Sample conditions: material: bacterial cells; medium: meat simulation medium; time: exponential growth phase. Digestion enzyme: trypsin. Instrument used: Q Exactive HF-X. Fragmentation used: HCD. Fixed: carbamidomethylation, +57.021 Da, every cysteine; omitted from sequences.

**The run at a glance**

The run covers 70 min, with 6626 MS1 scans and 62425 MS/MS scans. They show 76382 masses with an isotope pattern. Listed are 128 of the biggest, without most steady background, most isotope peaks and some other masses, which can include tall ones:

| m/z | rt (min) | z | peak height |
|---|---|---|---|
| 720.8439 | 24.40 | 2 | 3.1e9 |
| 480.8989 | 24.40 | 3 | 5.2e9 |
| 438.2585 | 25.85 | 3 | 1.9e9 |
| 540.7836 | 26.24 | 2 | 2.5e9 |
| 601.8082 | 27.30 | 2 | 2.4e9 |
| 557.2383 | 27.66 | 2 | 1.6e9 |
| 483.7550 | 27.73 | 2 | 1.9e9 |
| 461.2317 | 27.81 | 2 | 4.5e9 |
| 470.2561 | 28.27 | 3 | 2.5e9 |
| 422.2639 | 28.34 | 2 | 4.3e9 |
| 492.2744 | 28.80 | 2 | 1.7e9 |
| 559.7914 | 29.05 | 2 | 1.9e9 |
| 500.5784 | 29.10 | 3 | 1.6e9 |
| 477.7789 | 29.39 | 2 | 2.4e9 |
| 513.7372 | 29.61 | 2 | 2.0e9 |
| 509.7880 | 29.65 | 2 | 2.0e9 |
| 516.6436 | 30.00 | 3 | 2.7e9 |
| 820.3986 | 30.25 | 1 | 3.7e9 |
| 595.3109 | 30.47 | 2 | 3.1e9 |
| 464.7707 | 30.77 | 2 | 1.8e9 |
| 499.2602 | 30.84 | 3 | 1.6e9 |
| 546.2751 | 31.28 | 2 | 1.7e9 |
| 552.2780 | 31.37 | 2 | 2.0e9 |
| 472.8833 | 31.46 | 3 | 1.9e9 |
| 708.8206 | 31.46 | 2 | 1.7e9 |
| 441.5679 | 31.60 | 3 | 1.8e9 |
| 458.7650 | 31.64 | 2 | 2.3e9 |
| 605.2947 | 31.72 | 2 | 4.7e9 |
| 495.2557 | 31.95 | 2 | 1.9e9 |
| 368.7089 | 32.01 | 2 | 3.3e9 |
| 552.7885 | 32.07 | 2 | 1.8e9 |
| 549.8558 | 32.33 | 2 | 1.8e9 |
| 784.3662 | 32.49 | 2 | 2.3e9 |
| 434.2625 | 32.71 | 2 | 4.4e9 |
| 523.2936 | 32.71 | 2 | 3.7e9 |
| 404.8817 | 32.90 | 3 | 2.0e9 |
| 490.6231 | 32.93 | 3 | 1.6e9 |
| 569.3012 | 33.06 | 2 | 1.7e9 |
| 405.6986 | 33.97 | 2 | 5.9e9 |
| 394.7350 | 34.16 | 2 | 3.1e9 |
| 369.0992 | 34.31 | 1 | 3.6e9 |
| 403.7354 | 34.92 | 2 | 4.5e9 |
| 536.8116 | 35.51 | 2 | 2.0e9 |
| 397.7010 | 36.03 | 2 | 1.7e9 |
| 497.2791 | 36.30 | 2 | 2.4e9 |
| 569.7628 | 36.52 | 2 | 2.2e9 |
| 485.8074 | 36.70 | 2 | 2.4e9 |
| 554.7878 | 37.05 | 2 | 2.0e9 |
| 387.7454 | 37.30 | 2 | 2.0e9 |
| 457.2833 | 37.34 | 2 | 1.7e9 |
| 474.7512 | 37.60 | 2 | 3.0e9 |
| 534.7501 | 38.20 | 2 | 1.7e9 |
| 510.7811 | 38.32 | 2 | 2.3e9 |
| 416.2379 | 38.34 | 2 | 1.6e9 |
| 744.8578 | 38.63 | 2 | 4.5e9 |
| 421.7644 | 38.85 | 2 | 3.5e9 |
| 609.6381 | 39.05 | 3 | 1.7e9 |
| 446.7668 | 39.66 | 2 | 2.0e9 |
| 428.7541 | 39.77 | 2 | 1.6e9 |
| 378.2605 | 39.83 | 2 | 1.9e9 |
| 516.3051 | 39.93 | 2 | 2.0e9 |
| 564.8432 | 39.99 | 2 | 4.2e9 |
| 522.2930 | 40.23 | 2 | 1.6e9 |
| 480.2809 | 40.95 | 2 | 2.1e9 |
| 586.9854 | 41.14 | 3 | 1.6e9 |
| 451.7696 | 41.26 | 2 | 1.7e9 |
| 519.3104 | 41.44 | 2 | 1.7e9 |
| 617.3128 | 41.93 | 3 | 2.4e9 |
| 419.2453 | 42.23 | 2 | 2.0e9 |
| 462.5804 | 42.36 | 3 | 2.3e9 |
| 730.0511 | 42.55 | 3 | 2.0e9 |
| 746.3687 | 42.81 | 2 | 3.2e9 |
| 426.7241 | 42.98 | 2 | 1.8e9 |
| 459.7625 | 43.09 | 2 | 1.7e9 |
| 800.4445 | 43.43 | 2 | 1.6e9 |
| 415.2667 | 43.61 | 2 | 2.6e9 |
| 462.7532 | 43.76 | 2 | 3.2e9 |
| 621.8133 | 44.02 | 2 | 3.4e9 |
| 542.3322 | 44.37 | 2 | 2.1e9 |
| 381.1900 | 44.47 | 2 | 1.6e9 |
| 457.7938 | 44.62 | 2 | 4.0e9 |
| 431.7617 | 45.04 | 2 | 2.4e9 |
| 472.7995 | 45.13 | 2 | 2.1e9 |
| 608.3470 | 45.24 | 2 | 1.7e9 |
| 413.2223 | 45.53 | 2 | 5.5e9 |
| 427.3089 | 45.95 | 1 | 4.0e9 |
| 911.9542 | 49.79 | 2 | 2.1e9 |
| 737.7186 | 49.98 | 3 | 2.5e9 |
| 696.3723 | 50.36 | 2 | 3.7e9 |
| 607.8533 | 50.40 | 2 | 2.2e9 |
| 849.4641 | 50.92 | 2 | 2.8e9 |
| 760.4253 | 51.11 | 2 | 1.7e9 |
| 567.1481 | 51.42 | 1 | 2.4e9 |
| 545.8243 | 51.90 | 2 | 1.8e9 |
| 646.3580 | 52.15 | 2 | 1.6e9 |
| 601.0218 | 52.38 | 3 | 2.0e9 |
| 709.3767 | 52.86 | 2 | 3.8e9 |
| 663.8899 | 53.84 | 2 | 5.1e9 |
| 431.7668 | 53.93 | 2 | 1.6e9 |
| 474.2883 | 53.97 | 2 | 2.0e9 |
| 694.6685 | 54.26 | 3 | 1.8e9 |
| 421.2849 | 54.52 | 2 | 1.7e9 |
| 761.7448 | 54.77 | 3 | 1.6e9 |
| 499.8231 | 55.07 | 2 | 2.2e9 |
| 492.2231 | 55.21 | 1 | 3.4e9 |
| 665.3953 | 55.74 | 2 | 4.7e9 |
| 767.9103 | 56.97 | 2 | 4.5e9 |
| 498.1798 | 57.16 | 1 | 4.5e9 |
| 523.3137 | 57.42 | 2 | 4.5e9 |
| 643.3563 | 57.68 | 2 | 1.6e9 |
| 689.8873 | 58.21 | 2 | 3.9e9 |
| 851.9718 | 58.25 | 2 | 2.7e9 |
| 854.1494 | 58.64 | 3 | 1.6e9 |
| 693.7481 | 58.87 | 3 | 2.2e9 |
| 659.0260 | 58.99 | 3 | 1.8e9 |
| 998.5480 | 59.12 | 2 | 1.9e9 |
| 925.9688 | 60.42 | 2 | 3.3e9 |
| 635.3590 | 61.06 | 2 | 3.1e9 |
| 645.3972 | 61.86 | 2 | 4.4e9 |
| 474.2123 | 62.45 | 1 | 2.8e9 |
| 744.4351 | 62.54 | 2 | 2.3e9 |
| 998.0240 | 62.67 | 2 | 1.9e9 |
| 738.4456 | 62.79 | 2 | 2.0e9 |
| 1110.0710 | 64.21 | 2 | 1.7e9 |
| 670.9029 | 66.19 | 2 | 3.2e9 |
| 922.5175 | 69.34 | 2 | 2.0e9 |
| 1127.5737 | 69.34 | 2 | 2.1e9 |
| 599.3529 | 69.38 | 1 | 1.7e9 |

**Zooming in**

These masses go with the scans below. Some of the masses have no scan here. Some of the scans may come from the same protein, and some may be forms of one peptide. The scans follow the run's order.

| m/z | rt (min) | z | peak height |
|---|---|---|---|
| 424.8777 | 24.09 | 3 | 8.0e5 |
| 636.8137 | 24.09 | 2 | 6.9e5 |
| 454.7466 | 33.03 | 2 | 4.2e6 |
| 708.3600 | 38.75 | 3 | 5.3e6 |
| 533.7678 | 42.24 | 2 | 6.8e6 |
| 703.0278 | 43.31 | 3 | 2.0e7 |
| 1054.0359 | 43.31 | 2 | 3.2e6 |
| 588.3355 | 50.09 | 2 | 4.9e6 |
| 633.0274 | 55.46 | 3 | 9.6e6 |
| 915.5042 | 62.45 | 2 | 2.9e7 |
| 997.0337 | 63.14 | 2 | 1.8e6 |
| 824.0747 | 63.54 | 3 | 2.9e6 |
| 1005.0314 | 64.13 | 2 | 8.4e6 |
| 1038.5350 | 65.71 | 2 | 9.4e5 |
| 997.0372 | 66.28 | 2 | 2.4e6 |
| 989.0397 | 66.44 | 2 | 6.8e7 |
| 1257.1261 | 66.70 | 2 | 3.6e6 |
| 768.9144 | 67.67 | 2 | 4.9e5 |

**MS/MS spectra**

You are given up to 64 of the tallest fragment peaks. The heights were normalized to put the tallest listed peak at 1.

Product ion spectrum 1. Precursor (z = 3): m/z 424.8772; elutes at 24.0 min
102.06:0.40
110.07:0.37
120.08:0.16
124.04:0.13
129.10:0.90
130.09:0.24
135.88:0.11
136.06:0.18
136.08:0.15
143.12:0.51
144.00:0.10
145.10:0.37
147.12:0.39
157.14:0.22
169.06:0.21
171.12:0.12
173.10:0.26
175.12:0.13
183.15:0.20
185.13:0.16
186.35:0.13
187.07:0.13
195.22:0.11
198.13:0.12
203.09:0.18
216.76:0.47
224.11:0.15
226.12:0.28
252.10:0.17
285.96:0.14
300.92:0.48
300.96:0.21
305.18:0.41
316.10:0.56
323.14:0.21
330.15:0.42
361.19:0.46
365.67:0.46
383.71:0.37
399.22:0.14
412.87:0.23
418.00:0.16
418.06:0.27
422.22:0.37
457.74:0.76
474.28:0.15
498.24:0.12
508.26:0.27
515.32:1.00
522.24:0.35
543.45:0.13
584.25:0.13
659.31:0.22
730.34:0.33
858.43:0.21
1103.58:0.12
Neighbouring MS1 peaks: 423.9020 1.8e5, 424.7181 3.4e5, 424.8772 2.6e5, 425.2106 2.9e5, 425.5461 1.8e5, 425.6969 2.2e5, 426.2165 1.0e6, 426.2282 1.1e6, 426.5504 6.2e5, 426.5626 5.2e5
Candidates, best first:
* EGATAIAHGCTGK (prob. 0.99)
From: Argininosuccinate synthase (argG, A0AAW9K4D6)
Peak labels: 102.06: a1 | 110.07: imm. H | 129.10: y1-18 | 130.09: y1-17 | 147.12: y1 | 169.06: b2-18 | 187.07: b2 | 224.11: y4-18^2 | 305.18: y3 | 330.15: y6^2 | 365.67: y7^2 | 422.22: y8^2 | 457.74: y9^2 | 508.26: y10^2 | 522.24: y5 | 659.31: y6 | 730.34: y7

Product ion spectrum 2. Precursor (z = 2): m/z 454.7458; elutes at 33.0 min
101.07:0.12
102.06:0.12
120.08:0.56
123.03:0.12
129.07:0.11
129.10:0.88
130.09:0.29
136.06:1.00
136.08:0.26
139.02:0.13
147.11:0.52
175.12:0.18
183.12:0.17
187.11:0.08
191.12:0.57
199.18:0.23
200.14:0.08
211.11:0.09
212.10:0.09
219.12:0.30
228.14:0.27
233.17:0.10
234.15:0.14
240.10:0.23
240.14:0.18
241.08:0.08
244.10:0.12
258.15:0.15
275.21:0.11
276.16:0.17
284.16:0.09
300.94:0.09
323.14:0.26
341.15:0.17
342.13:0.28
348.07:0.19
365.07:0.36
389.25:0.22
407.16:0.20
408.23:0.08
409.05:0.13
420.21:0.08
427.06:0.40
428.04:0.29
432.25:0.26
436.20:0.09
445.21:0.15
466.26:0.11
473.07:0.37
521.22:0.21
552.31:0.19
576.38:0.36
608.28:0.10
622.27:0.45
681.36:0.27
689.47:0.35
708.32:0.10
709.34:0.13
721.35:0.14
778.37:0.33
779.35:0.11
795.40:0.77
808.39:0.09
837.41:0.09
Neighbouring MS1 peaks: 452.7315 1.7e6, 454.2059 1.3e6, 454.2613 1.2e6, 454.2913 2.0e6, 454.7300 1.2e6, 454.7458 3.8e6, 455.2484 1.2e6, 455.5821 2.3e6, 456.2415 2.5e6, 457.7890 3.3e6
Candidates, best first:
* INEYLEK (prob. 0.99)
From: PRD domain-containing protein (RAK27_10085, A0AAW9JQQ1)
Peak labels: 102.06: imm. E | 129.10: y1-18 | 130.09: y1-17 | 136.08: imm. Y | 147.11: y1 | 200.14: a2 | 211.11: b2-17 | 228.14: b2 | 258.15: y2-18 | 276.16: y2 | 389.25: y3 | 407.16: internal-NEY | 552.31: y4 | 681.36: y5 | 778.37: y6-17 | 795.40: y6

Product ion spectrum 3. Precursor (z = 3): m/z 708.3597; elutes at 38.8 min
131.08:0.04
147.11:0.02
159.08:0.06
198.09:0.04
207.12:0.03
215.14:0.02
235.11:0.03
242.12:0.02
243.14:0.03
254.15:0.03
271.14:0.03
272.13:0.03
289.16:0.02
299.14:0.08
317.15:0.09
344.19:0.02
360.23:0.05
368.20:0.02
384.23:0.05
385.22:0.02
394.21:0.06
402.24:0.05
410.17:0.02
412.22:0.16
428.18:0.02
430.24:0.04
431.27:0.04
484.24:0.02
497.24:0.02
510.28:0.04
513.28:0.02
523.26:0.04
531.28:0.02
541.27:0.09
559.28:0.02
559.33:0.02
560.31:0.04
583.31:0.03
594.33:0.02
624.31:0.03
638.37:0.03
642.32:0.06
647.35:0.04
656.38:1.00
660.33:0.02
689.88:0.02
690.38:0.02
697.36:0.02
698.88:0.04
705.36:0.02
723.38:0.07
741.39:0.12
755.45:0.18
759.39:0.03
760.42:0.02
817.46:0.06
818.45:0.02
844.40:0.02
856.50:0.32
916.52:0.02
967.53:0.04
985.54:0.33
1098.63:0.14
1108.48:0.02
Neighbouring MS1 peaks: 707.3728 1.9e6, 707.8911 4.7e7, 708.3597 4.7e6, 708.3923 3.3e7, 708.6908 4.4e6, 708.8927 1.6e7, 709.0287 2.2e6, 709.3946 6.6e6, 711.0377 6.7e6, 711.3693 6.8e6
Candidates, best first:
* AYEPM(ox)KEGADVVGISPTGTGK (prob. 0.90)
From: DEAD/DEAH box helicase (RAK27_08325, A0AAW9K1C6)
Peak labels: 147.11: y1 | 207.12: a2 | 235.11: b2 | 560.31: y6 | 647.35: y7 | 817.46: y9 | 916.52: y10 | 1108.48: b10
Probable second peptide in the scan: GTGTLETVPGAAGGVK [z=2] - 159.08: b2 | 317.15: b4 | 360.23: y4 | 430.24: b5 | 431.27: y5 | 559.28: b6 | 559.33: y7 | 656.38: y8 | 660.33: b7 | 755.45: y9 | 856.50: y10 | 985.54: y11 | 1098.63: y12

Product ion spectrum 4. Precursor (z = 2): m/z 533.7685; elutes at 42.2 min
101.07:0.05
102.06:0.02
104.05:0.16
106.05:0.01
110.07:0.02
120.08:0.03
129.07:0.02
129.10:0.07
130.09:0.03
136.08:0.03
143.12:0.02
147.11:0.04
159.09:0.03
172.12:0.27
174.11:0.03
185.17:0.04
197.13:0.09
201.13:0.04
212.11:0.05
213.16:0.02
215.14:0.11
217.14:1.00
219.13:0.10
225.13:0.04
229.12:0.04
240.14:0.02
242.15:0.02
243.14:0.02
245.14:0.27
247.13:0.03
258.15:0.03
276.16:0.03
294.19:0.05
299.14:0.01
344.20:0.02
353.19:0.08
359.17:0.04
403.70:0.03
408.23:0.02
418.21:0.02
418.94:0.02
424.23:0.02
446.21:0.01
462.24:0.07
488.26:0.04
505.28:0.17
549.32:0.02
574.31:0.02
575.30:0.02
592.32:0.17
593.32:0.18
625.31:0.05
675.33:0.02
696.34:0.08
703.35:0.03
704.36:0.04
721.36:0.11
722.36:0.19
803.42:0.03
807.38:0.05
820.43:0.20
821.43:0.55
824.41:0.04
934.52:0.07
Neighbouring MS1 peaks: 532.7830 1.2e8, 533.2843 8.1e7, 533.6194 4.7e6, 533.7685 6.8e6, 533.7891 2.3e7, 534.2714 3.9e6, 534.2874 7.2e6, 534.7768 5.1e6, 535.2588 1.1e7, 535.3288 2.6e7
Candidates, best first:
* ELQAYWEK (prob. 0.90)
From: DEAD/DEAH box helicase (RAK27_08325, A0AAW9K1C6)
Peak labels: 101.07: imm. Q | 102.06: a1 | 129.10: y1-18 | 130.09: y1-17 | 136.08: imm. Y | 147.11: y1 | 159.09: imm. W | 215.14: a2 | 225.13: b2-18 | 243.14: b2 | 258.15: y2-18 | 276.16: y2 | 353.19: b3-18 | 403.70: y6-18^2 | 424.23: b4-18 | 462.24: y3 | 625.31: y4 | 696.34: y5 | 807.38: y6-17 | 824.41: y6
Probable second peptide in the scan: MIVESPNFK [z=2] - 245.14: b2 | 294.19: y2 | 344.20: b3 | 408.23: y3 | 505.28: y4 | 592.32: y5 | 721.36: y6 | 820.43: y7

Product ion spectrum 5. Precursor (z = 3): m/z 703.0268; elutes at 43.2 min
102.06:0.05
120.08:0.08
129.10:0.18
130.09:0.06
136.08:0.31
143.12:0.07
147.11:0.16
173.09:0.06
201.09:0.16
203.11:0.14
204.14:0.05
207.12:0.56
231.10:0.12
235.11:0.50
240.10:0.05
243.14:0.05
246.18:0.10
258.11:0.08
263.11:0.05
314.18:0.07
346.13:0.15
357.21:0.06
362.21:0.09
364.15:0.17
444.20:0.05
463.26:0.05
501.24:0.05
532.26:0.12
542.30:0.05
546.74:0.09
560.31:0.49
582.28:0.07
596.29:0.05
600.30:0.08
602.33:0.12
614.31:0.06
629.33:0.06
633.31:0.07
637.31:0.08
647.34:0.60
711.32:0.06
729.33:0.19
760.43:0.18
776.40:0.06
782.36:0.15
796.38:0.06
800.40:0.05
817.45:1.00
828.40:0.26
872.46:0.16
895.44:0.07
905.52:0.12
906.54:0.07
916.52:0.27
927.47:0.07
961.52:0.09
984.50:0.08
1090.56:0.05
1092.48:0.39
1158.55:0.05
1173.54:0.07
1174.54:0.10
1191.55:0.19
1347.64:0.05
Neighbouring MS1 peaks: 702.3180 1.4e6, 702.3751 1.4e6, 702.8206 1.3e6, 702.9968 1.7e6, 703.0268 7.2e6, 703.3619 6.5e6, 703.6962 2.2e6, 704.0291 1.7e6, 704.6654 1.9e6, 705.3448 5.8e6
Against scan 3, the neutral mass is about 16.00 Da lighter. Recurring here: that scan's b2, y1, y6, y7, y9 and y10. Shifted by that mass: scan 3's b10 to 1092.48.
Candidates, best first:
* AYEPMKEGADVVGISPTGTGK (prob. 0.99)
From: DEAD/DEAH box helicase (RAK27_08325, A0AAW9K1C6)
Peak labels: 102.06: imm. E | 129.10: y1-18 | 130.09: y1-17 | 136.08: imm. Y | 147.11: y1 | 173.09: y4-17^2 | 204.14: y2 | 207.12: a2 | 235.11: b2 | 240.10: internal-EGA-18 | 258.11: internal-EGA | 314.18: internal-DVV | 362.21: y4 | 364.15: b3 | 542.30: y6-18 | 546.74: b10^2 | 560.31: y6 | 629.33: y7-18 | 647.34: y7 | 760.43: y8 | 817.45: y9 | 872.46: y18^2 | 916.52: y10 | 1092.48: b10 | 1173.54: b11-18 | 1174.54: b11-18 isotope | 1191.55: b11 | 1347.64: b13

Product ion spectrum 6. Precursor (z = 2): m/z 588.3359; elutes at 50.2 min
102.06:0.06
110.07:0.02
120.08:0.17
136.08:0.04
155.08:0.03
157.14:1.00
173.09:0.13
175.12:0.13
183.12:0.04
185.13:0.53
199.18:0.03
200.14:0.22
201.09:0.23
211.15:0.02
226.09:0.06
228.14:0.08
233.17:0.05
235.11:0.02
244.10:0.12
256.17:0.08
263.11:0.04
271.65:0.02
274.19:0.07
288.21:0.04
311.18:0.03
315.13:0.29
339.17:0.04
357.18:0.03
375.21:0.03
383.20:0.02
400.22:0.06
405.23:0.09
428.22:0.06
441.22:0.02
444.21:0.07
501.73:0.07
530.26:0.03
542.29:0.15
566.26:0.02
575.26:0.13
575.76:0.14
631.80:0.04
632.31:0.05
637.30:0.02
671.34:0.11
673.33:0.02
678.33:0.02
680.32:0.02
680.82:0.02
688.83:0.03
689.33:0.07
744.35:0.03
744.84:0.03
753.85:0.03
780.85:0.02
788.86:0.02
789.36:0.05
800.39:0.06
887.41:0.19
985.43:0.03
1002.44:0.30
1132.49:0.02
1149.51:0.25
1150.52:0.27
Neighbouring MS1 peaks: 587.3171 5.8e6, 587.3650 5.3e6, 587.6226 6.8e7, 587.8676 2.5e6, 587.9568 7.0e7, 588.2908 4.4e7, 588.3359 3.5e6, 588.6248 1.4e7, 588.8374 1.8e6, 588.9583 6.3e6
Candidates, best first: no peptide assigned

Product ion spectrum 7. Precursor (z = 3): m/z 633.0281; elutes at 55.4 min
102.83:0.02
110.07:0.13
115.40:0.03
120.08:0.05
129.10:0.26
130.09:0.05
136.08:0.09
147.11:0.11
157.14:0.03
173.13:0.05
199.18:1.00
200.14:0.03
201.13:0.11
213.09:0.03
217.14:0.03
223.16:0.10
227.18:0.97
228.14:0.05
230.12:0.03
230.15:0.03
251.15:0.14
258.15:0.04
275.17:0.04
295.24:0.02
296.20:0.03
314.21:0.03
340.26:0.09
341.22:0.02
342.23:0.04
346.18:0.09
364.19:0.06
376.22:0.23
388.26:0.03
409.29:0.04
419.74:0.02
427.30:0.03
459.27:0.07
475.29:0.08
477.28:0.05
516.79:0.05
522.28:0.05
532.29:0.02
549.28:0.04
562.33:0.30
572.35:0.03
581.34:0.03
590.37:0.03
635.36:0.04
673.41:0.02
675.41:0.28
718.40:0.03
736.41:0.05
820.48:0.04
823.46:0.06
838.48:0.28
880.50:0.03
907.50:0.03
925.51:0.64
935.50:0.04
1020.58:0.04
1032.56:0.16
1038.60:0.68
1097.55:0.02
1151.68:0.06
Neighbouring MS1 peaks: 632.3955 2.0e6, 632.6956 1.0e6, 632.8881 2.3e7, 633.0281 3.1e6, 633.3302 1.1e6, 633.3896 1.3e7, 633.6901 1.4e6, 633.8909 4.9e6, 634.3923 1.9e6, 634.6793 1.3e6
Candidates, best first: no confident match

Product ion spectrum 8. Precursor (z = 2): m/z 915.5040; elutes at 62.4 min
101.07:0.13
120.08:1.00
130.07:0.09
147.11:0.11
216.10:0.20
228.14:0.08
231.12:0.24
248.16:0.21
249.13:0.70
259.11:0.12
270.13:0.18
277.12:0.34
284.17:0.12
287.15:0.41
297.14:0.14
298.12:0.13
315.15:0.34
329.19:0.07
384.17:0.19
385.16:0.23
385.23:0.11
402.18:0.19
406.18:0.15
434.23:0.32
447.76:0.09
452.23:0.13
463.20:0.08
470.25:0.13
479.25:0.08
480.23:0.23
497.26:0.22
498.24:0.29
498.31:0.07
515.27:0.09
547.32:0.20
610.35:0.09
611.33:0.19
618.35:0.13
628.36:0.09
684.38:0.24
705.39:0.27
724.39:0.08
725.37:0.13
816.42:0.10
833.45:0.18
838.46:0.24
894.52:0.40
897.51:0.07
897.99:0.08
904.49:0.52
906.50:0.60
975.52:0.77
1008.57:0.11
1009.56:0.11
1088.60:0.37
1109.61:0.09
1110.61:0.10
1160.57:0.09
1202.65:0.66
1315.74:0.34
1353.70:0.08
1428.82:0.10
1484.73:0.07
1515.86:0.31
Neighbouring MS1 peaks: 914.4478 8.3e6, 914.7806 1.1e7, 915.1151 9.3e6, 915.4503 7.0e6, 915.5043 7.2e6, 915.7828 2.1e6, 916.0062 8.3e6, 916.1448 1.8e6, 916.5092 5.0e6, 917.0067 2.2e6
Candidates, best first:
* QWSLLNLAAQSALGETK (prob. 0.99)
From: FAD-dependent oxidoreductase (RAK27_10280, A0AAW9K4C9)
Peak labels: 101.07: a1 | 147.11: y1 | 216.10: internal-QS | 228.14: internal-LN | 248.16: y2 | 287.15: a2 | 297.14: b2-18 | 298.12: b2-17 | 315.15: b2 | 329.19: internal-SALG | 384.17: b3-18 | 385.16: b3-17 | 402.18: b3 | 434.23: y4 | 497.26: b4-18 | 498.24: b4-17 | 515.27: b4 | 547.32: y5 | 610.35: b5-18 | 611.33: b5-17 | 618.35: y6 | 628.36: b5 | 705.39: y7 | 724.39: b6-18 | 725.37: b6-17 | 816.42: y8-17 | 833.45: y8 | 838.46: b7-17 | 904.49: y9 | 906.50: prec-18^2 | 975.52: y10 | 1088.60: y11 | 1202.65: y12 | 1315.74: y13 | 1428.82: y14 | 1515.86: y15

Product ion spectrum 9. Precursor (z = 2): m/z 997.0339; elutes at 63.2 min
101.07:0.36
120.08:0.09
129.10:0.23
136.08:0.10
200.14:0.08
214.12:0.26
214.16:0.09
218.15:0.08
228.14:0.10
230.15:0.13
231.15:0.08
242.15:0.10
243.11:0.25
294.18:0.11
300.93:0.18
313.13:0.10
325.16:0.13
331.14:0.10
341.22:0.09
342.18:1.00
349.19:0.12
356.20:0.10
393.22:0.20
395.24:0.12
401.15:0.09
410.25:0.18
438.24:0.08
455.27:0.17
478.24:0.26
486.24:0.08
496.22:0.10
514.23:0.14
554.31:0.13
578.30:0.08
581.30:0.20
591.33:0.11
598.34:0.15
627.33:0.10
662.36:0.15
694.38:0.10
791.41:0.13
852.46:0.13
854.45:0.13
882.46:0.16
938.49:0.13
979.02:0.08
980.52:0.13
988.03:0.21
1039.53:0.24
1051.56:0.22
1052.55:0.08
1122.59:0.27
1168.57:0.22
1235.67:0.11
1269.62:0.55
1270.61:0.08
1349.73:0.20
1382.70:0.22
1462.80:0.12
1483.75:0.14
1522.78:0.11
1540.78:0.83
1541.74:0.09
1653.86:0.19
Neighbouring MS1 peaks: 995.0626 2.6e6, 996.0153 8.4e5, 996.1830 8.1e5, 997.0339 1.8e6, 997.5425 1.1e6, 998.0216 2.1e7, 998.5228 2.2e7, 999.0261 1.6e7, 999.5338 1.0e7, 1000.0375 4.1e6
Candidates, best first:
* QW(ox)SLLNLAAQSALGETKF (prob. 0.75)
* other (prob. 0.25)
From: FAD-dependent oxidoreductase (RAK27_10280, A0AAW9K4C9), if the peptide is right
Peak labels: 101.07: a1 | 120.08: imm. F | 242.15: internal-ALG | 294.18: y2 | 313.13: b2-18 | 331.14: b2 | 341.22: internal-LLN | 395.24: y3 | 401.15: b3-17 | 514.23: b4-17 | 581.30: y5 | 627.33: b5-17 | 694.38: y6 | 852.46: y8 | 854.45: b7-17 | 980.52: y9 | 988.03: prec-18^2 | 1051.56: y10 | 1122.59: y11 | 1235.67: y12 | 1349.73: y13 | 1462.80: y14

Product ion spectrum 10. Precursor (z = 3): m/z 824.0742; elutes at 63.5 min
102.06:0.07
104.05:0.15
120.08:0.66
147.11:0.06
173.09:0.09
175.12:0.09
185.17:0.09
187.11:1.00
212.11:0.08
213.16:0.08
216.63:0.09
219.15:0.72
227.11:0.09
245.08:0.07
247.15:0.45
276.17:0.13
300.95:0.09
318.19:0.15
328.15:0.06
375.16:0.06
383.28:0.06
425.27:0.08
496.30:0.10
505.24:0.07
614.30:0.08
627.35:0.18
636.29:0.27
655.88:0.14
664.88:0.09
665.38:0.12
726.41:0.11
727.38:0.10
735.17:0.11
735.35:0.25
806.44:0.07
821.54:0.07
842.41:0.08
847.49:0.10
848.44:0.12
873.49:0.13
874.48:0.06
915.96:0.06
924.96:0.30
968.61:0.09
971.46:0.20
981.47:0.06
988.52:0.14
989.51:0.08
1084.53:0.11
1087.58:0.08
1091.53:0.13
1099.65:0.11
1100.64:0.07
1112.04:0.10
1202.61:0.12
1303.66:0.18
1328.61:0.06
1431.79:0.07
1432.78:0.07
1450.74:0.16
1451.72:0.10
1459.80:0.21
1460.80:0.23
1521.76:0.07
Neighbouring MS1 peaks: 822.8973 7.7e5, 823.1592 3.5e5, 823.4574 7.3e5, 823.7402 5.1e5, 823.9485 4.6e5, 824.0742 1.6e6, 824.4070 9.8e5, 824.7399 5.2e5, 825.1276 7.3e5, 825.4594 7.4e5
Candidates, best first:
* FVATSDPETAFTDVDFVMAHIR with an M+1 precursor (prob. 0.99)
From: 6-phospho-alpha-glucosidase (RAK27_01595, A0AAW9K4U6)
Peak labels: 102.06: imm. E | 104.05: imm. M | 120.08: imm. F | 173.09: internal-AT | 175.12: y1 | 219.15: a2 | 227.11: internal-PE | 247.15: b2 | 318.19: b3 | 328.15: internal-PET | 375.16: internal-ATSD | 425.27: y3 | 496.30: y4 | 627.35: y5 | 726.41: y6 | 873.49: y7 | 915.96: y16-18^2 | 924.96: y16^2 | 988.52: y8 | 1087.58: y9 | 1112.04: y20^2 | 1202.61: y10 | 1303.66: y11 | 1450.74: y12 | 1521.76: y13

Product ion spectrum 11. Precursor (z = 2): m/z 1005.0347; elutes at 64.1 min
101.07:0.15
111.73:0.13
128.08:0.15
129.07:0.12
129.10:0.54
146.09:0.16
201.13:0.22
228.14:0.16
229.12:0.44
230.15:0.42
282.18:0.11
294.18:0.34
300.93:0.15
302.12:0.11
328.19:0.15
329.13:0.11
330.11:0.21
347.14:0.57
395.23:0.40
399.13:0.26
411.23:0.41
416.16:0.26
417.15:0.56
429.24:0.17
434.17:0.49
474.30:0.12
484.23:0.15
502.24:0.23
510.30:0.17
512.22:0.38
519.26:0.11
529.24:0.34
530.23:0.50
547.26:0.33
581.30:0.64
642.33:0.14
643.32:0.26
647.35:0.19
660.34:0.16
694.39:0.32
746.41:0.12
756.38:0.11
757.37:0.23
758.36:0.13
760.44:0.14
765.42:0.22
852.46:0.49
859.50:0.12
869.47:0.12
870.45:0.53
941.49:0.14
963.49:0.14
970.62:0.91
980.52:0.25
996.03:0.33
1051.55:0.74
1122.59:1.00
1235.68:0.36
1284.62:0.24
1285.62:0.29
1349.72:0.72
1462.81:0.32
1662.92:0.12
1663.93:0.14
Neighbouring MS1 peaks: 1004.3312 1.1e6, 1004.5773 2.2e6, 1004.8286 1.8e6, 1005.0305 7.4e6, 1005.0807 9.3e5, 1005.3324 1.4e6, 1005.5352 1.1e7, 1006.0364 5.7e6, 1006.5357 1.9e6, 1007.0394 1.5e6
Candidates, best first:
* QW(diox)SLLNLAAQSALGETKF (prob. 0.90)
From: FAD-dependent oxidoreductase (RAK27_10280, A0AAW9K4C9)
Peak labels: 101.07: a1 | 201.13: internal-SL | 228.14: internal-LN | 230.15: internal-TK | 294.18: y2 | 329.13: b2-18 | 330.11: b2-17 | 347.14: b2 | 395.23: y3 | 416.16: b3-18 | 417.15: b3-17 | 434.17: b3 | 519.26: a4 | 530.23: b4-17 | 547.26: b4 | 581.30: y5 | 642.33: b5-18 | 643.32: b5-17 | 660.34: b5 | 694.39: y6 | 756.38: b6-18 | 757.37: b6-17 | 765.42: y7 | 852.46: y8 | 869.47: b7-18 | 870.45: b7-17 | 941.49: b8-17 | 963.49: y9-17 | 980.52: y9 | 996.03: prec-18^2 | 1051.55: y10 | 1122.59: y11 | 1235.68: y12 | 1349.72: y13 | 1462.81: y14 | 1662.92: y16 | 1663.93: y16 isotope

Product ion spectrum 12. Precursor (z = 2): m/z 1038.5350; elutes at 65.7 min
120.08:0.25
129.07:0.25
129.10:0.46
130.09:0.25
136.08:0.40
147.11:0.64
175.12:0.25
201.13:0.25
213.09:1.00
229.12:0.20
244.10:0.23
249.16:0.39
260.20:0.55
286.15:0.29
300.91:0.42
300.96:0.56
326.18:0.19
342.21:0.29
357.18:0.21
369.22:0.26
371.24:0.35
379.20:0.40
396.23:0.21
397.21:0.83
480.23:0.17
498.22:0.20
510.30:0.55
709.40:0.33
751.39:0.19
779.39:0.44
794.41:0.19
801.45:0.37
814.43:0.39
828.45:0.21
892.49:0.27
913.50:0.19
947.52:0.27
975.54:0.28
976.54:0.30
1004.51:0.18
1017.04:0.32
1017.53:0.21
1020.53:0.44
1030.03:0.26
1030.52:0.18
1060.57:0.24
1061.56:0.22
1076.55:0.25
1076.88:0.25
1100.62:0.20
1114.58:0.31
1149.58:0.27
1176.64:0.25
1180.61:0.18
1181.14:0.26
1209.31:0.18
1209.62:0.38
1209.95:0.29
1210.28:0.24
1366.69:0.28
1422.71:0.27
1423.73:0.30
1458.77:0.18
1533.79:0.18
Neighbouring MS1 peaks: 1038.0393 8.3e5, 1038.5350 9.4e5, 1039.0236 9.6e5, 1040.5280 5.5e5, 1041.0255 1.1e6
Candidates, best first: no peptide assigned

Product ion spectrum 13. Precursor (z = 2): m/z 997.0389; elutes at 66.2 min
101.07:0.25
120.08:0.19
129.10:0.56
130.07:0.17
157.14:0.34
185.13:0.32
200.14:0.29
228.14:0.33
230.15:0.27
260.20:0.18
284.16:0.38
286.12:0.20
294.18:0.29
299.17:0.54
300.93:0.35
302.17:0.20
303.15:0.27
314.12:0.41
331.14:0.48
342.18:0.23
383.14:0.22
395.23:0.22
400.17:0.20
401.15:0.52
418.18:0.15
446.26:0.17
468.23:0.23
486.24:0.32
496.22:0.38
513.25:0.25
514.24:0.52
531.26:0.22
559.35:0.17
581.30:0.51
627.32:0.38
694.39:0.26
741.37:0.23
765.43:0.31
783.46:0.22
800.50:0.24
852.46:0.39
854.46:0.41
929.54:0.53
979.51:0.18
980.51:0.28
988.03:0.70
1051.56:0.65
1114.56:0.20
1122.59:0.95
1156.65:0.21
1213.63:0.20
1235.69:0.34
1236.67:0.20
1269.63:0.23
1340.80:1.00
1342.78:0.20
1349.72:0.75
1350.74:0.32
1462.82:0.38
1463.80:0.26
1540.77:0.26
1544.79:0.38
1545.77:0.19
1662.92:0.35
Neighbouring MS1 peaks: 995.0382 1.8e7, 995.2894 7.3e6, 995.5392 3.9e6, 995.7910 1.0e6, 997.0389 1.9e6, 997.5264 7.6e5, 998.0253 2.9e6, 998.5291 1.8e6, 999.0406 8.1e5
Against scan 11, the neutral mass is about 15.99 Da lighter. Recurring here: that scan's y8, y9, y10, y11, y12, y13, y14 and y16. Shifted by that mass: scan 11's b2 to 331.14, b3 to 418.18, b4 to 531.26.
Candidates, best first:
* QW(ox)SLLNLAAQSALGETKF (prob. 0.70)
* other (prob. 0.30)
From: FAD-dependent oxidoreductase (RAK27_10280, A0AAW9K4C9), if the peptide is right
Peak labels: 101.07: a1 | 120.08: imm. F | 157.14: internal-LA-28 | 185.13: internal-LA | 200.14: internal-LN-28 | 228.14: internal-LN | 230.15: internal-TK | 294.18: y2 | 299.17: internal-NLA | 303.15: a2 | 314.12: b2-17 | 331.14: b2 | 395.23: y3 | 400.17: b3-18 | 401.15: b3-17 | 418.18: b3 | 513.25: b4-18 | 514.24: b4-17 | 531.26: b4 | 581.30: y5 | 627.32: b5-17 | 694.39: y6 | 741.37: b6-17 | 765.43: y7 | 852.46: y8 | 854.46: b7-17 | 980.51: y9 | 988.03: prec-18^2 | 1051.56: y10 | 1122.59: y11 | 1235.69: y12 | 1349.72: y13 | 1462.82: y14 | 1662.92: y16

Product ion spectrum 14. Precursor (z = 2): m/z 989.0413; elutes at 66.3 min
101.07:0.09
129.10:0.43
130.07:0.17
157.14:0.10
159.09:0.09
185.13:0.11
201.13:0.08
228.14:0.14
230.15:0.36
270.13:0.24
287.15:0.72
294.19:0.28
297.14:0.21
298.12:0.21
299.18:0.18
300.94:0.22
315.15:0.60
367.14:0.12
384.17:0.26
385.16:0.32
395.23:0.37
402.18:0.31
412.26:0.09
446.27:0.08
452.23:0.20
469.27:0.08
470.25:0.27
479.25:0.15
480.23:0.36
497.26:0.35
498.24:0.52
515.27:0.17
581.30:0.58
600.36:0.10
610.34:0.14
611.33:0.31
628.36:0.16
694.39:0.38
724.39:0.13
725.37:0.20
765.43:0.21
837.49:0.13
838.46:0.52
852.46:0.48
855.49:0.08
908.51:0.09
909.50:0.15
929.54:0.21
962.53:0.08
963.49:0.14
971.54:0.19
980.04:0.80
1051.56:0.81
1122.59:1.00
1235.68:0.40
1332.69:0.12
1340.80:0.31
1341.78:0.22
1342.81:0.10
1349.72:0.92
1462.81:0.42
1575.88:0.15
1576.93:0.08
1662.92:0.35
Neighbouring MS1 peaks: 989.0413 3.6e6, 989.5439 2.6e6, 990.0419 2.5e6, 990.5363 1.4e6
Relative to scan 11, the neutral mass is about 31.99 Da lighter. Recurring here: that scan's y7, y8, y10, y11, y12, y13, y14 and y16. Moved by the same mass: that scan's b2 to 315.15, b3 to 402.18, b4 to 515.27, b5 to 628.36.
Candidates, best first:
* QWSLLNLAAQSALGETKF (prob. 0.99)
From: FAD-dependent oxidoreductase (RAK27_10280, A0AAW9K4C9)
Peak labels: 101.07: a1 | 157.14: internal-LA-28 | 159.09: imm. W | 185.13: internal-LA | 201.13: internal-SL | 228.14: internal-LN | 230.15: internal-TK | 287.15: a2 | 294.19: y2 | 297.14: b2-18 | 298.12: b2-17 | 299.18: internal-NLA | 315.15: b2 | 384.17: b3-18 | 385.16: b3-17 | 395.23: y3 | 402.18: b3 | 412.26: internal-LNLA | 497.26: b4-18 | 498.24: b4-17 | 515.27: b4 | 581.30: y5 | 600.36: a5 | 610.34: b5-18 | 611.33: b5-17 | 628.36: b5 | 694.39: y6 | 724.39: b6-18 | 725.37: b6-17 | 765.43: y7 | 838.46: b7-17 | 852.46: y8 | 908.51: b8-18 | 909.50: b8-17 | 963.49: y9-17 | 980.04: prec-18^2 | 1051.56: y10 | 1122.59: y11 | 1235.68: y12 | 1332.69: y13-17 | 1349.72: y13 | 1462.81: y14 | 1575.88: y15 | 1662.92: y16

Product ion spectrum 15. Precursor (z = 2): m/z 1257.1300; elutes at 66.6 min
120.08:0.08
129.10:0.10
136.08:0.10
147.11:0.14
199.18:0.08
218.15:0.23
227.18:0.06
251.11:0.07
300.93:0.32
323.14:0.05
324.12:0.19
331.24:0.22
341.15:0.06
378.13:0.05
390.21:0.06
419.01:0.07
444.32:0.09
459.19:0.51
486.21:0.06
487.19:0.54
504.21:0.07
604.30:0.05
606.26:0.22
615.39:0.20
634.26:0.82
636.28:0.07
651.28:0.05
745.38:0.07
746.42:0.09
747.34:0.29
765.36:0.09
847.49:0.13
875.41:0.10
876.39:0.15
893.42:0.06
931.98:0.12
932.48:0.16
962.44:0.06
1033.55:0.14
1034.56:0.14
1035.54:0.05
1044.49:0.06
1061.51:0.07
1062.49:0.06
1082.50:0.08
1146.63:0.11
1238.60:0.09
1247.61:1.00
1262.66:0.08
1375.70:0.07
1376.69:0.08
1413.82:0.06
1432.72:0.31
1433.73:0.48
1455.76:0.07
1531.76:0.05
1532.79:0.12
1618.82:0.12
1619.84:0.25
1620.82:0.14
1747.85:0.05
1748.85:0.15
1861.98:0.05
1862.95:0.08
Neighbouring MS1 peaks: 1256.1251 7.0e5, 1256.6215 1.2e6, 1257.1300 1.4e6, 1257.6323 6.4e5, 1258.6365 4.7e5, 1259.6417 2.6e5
Candidates, best first: not identified

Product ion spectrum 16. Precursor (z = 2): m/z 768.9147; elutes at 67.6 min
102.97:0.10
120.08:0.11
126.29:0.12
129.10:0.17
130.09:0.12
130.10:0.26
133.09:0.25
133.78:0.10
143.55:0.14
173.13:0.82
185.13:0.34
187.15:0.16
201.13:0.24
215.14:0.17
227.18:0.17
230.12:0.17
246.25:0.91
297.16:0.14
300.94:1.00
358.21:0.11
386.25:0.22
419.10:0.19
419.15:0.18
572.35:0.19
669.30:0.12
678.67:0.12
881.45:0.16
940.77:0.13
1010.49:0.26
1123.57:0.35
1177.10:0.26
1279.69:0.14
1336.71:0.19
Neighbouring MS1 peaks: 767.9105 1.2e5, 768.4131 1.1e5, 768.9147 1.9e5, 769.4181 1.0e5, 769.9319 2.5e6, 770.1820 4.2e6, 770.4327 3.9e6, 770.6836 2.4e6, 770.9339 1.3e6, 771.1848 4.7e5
Candidates, best first:
* SIGGVLELVDFMEK (prob. 0.90)
From: 6-phospho-alpha-glucosidase (RAK27_01595, A0AAW9K4U6)
Peak labels: 120.08: imm. F | 129.10: y1-18 | 130.09: y1-17 | 173.13: a2 | 201.13: b2 | 297.16: b4-18 | 669.30: y5 | 881.45: y7 | 1010.49: y8 | 1123.57: y9 | 1279.69: y11 | 1336.71: y12

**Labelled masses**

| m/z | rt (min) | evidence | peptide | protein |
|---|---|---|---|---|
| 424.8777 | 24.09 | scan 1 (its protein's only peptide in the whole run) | EGATAIAHGCTGK | argG (rests on one peptide) |
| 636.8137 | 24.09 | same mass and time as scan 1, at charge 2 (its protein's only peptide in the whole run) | EGATAIAHGCTGK | argG (rests on one peptide) |
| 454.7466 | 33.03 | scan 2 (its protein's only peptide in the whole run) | INEYLEK | PRD domain-containing protein (A0AAW9JQQ1) (rests on one peptide) |
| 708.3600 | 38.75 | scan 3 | AYEPM(ox)KEGADVVGISPTGTGK | DEAD/DEAH box helicase (A0AAW9K1C6) |
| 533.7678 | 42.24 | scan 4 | ELQAYWEK | DEAD/DEAH box helicase (A0AAW9K1C6) |
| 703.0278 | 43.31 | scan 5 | AYEPMKEGADVVGISPTGTGK | DEAD/DEAH box helicase (A0AAW9K1C6) |
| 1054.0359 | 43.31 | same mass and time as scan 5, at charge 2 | AYEPMKEGADVVGISPTGTGK | DEAD/DEAH box helicase (A0AAW9K1C6) |
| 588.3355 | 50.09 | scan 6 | unlabelled | - |
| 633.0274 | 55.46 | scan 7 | unlabelled | - |
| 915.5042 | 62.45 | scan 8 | QWSLLNLAAQSALGETK | FAD-dependent oxidoreductase (A0AAW9K4C9) |
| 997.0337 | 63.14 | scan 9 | QW(ox)SLLNLAAQSALGETKF (uncertain) | FAD-dependent oxidoreductase (A0AAW9K4C9), if the peptide is right |
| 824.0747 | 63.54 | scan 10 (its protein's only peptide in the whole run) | FVATSDPETAFTDVDFVMAHIR with an M+1 precursor | 6-phospho-alpha-glucosidase (A0AAW9K4U6) (rests on one peptide) |
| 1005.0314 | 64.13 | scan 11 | QW(diox)SLLNLAAQSALGETKF | FAD-dependent oxidoreductase (A0AAW9K4C9) |
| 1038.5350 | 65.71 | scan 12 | unlabelled | - |
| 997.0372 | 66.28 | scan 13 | QW(ox)SLLNLAAQSALGETKF (uncertain) | FAD-dependent oxidoreductase (A0AAW9K4C9), if the peptide is right |
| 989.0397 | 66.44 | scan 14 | QWSLLNLAAQSALGETKF | FAD-dependent oxidoreductase (A0AAW9K4C9) |
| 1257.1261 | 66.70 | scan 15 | unlabelled | - |
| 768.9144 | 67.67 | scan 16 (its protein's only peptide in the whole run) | SIGGVLELVDFMEK | 6-phospho-alpha-glucosidase (A0AAW9K4U6) (rests on one peptide) |

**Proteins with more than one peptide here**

- Scans 3, 4 and 5: 2 peptides of DEAD/DEAH box helicase (RAK27_08325, A0AAW9K1C6). These scans cover residues 7-14 and 27-47 of its 429 residues.
- Scans 8, 11 and 14: 2 peptides of FAD-dependent oxidoreductase (RAK27_10280, A0AAW9K4C9). These scans cover residues 435-452 of its 452 residues. Scans 9 and 13 may belong here too.
- Scans 10 and 16: 2 peptides of 6-phospho-alpha-glucosidase (RAK27_01595, A0AAW9K4U6). These scans cover residues 65-86 and 122-135 of its 443 residues.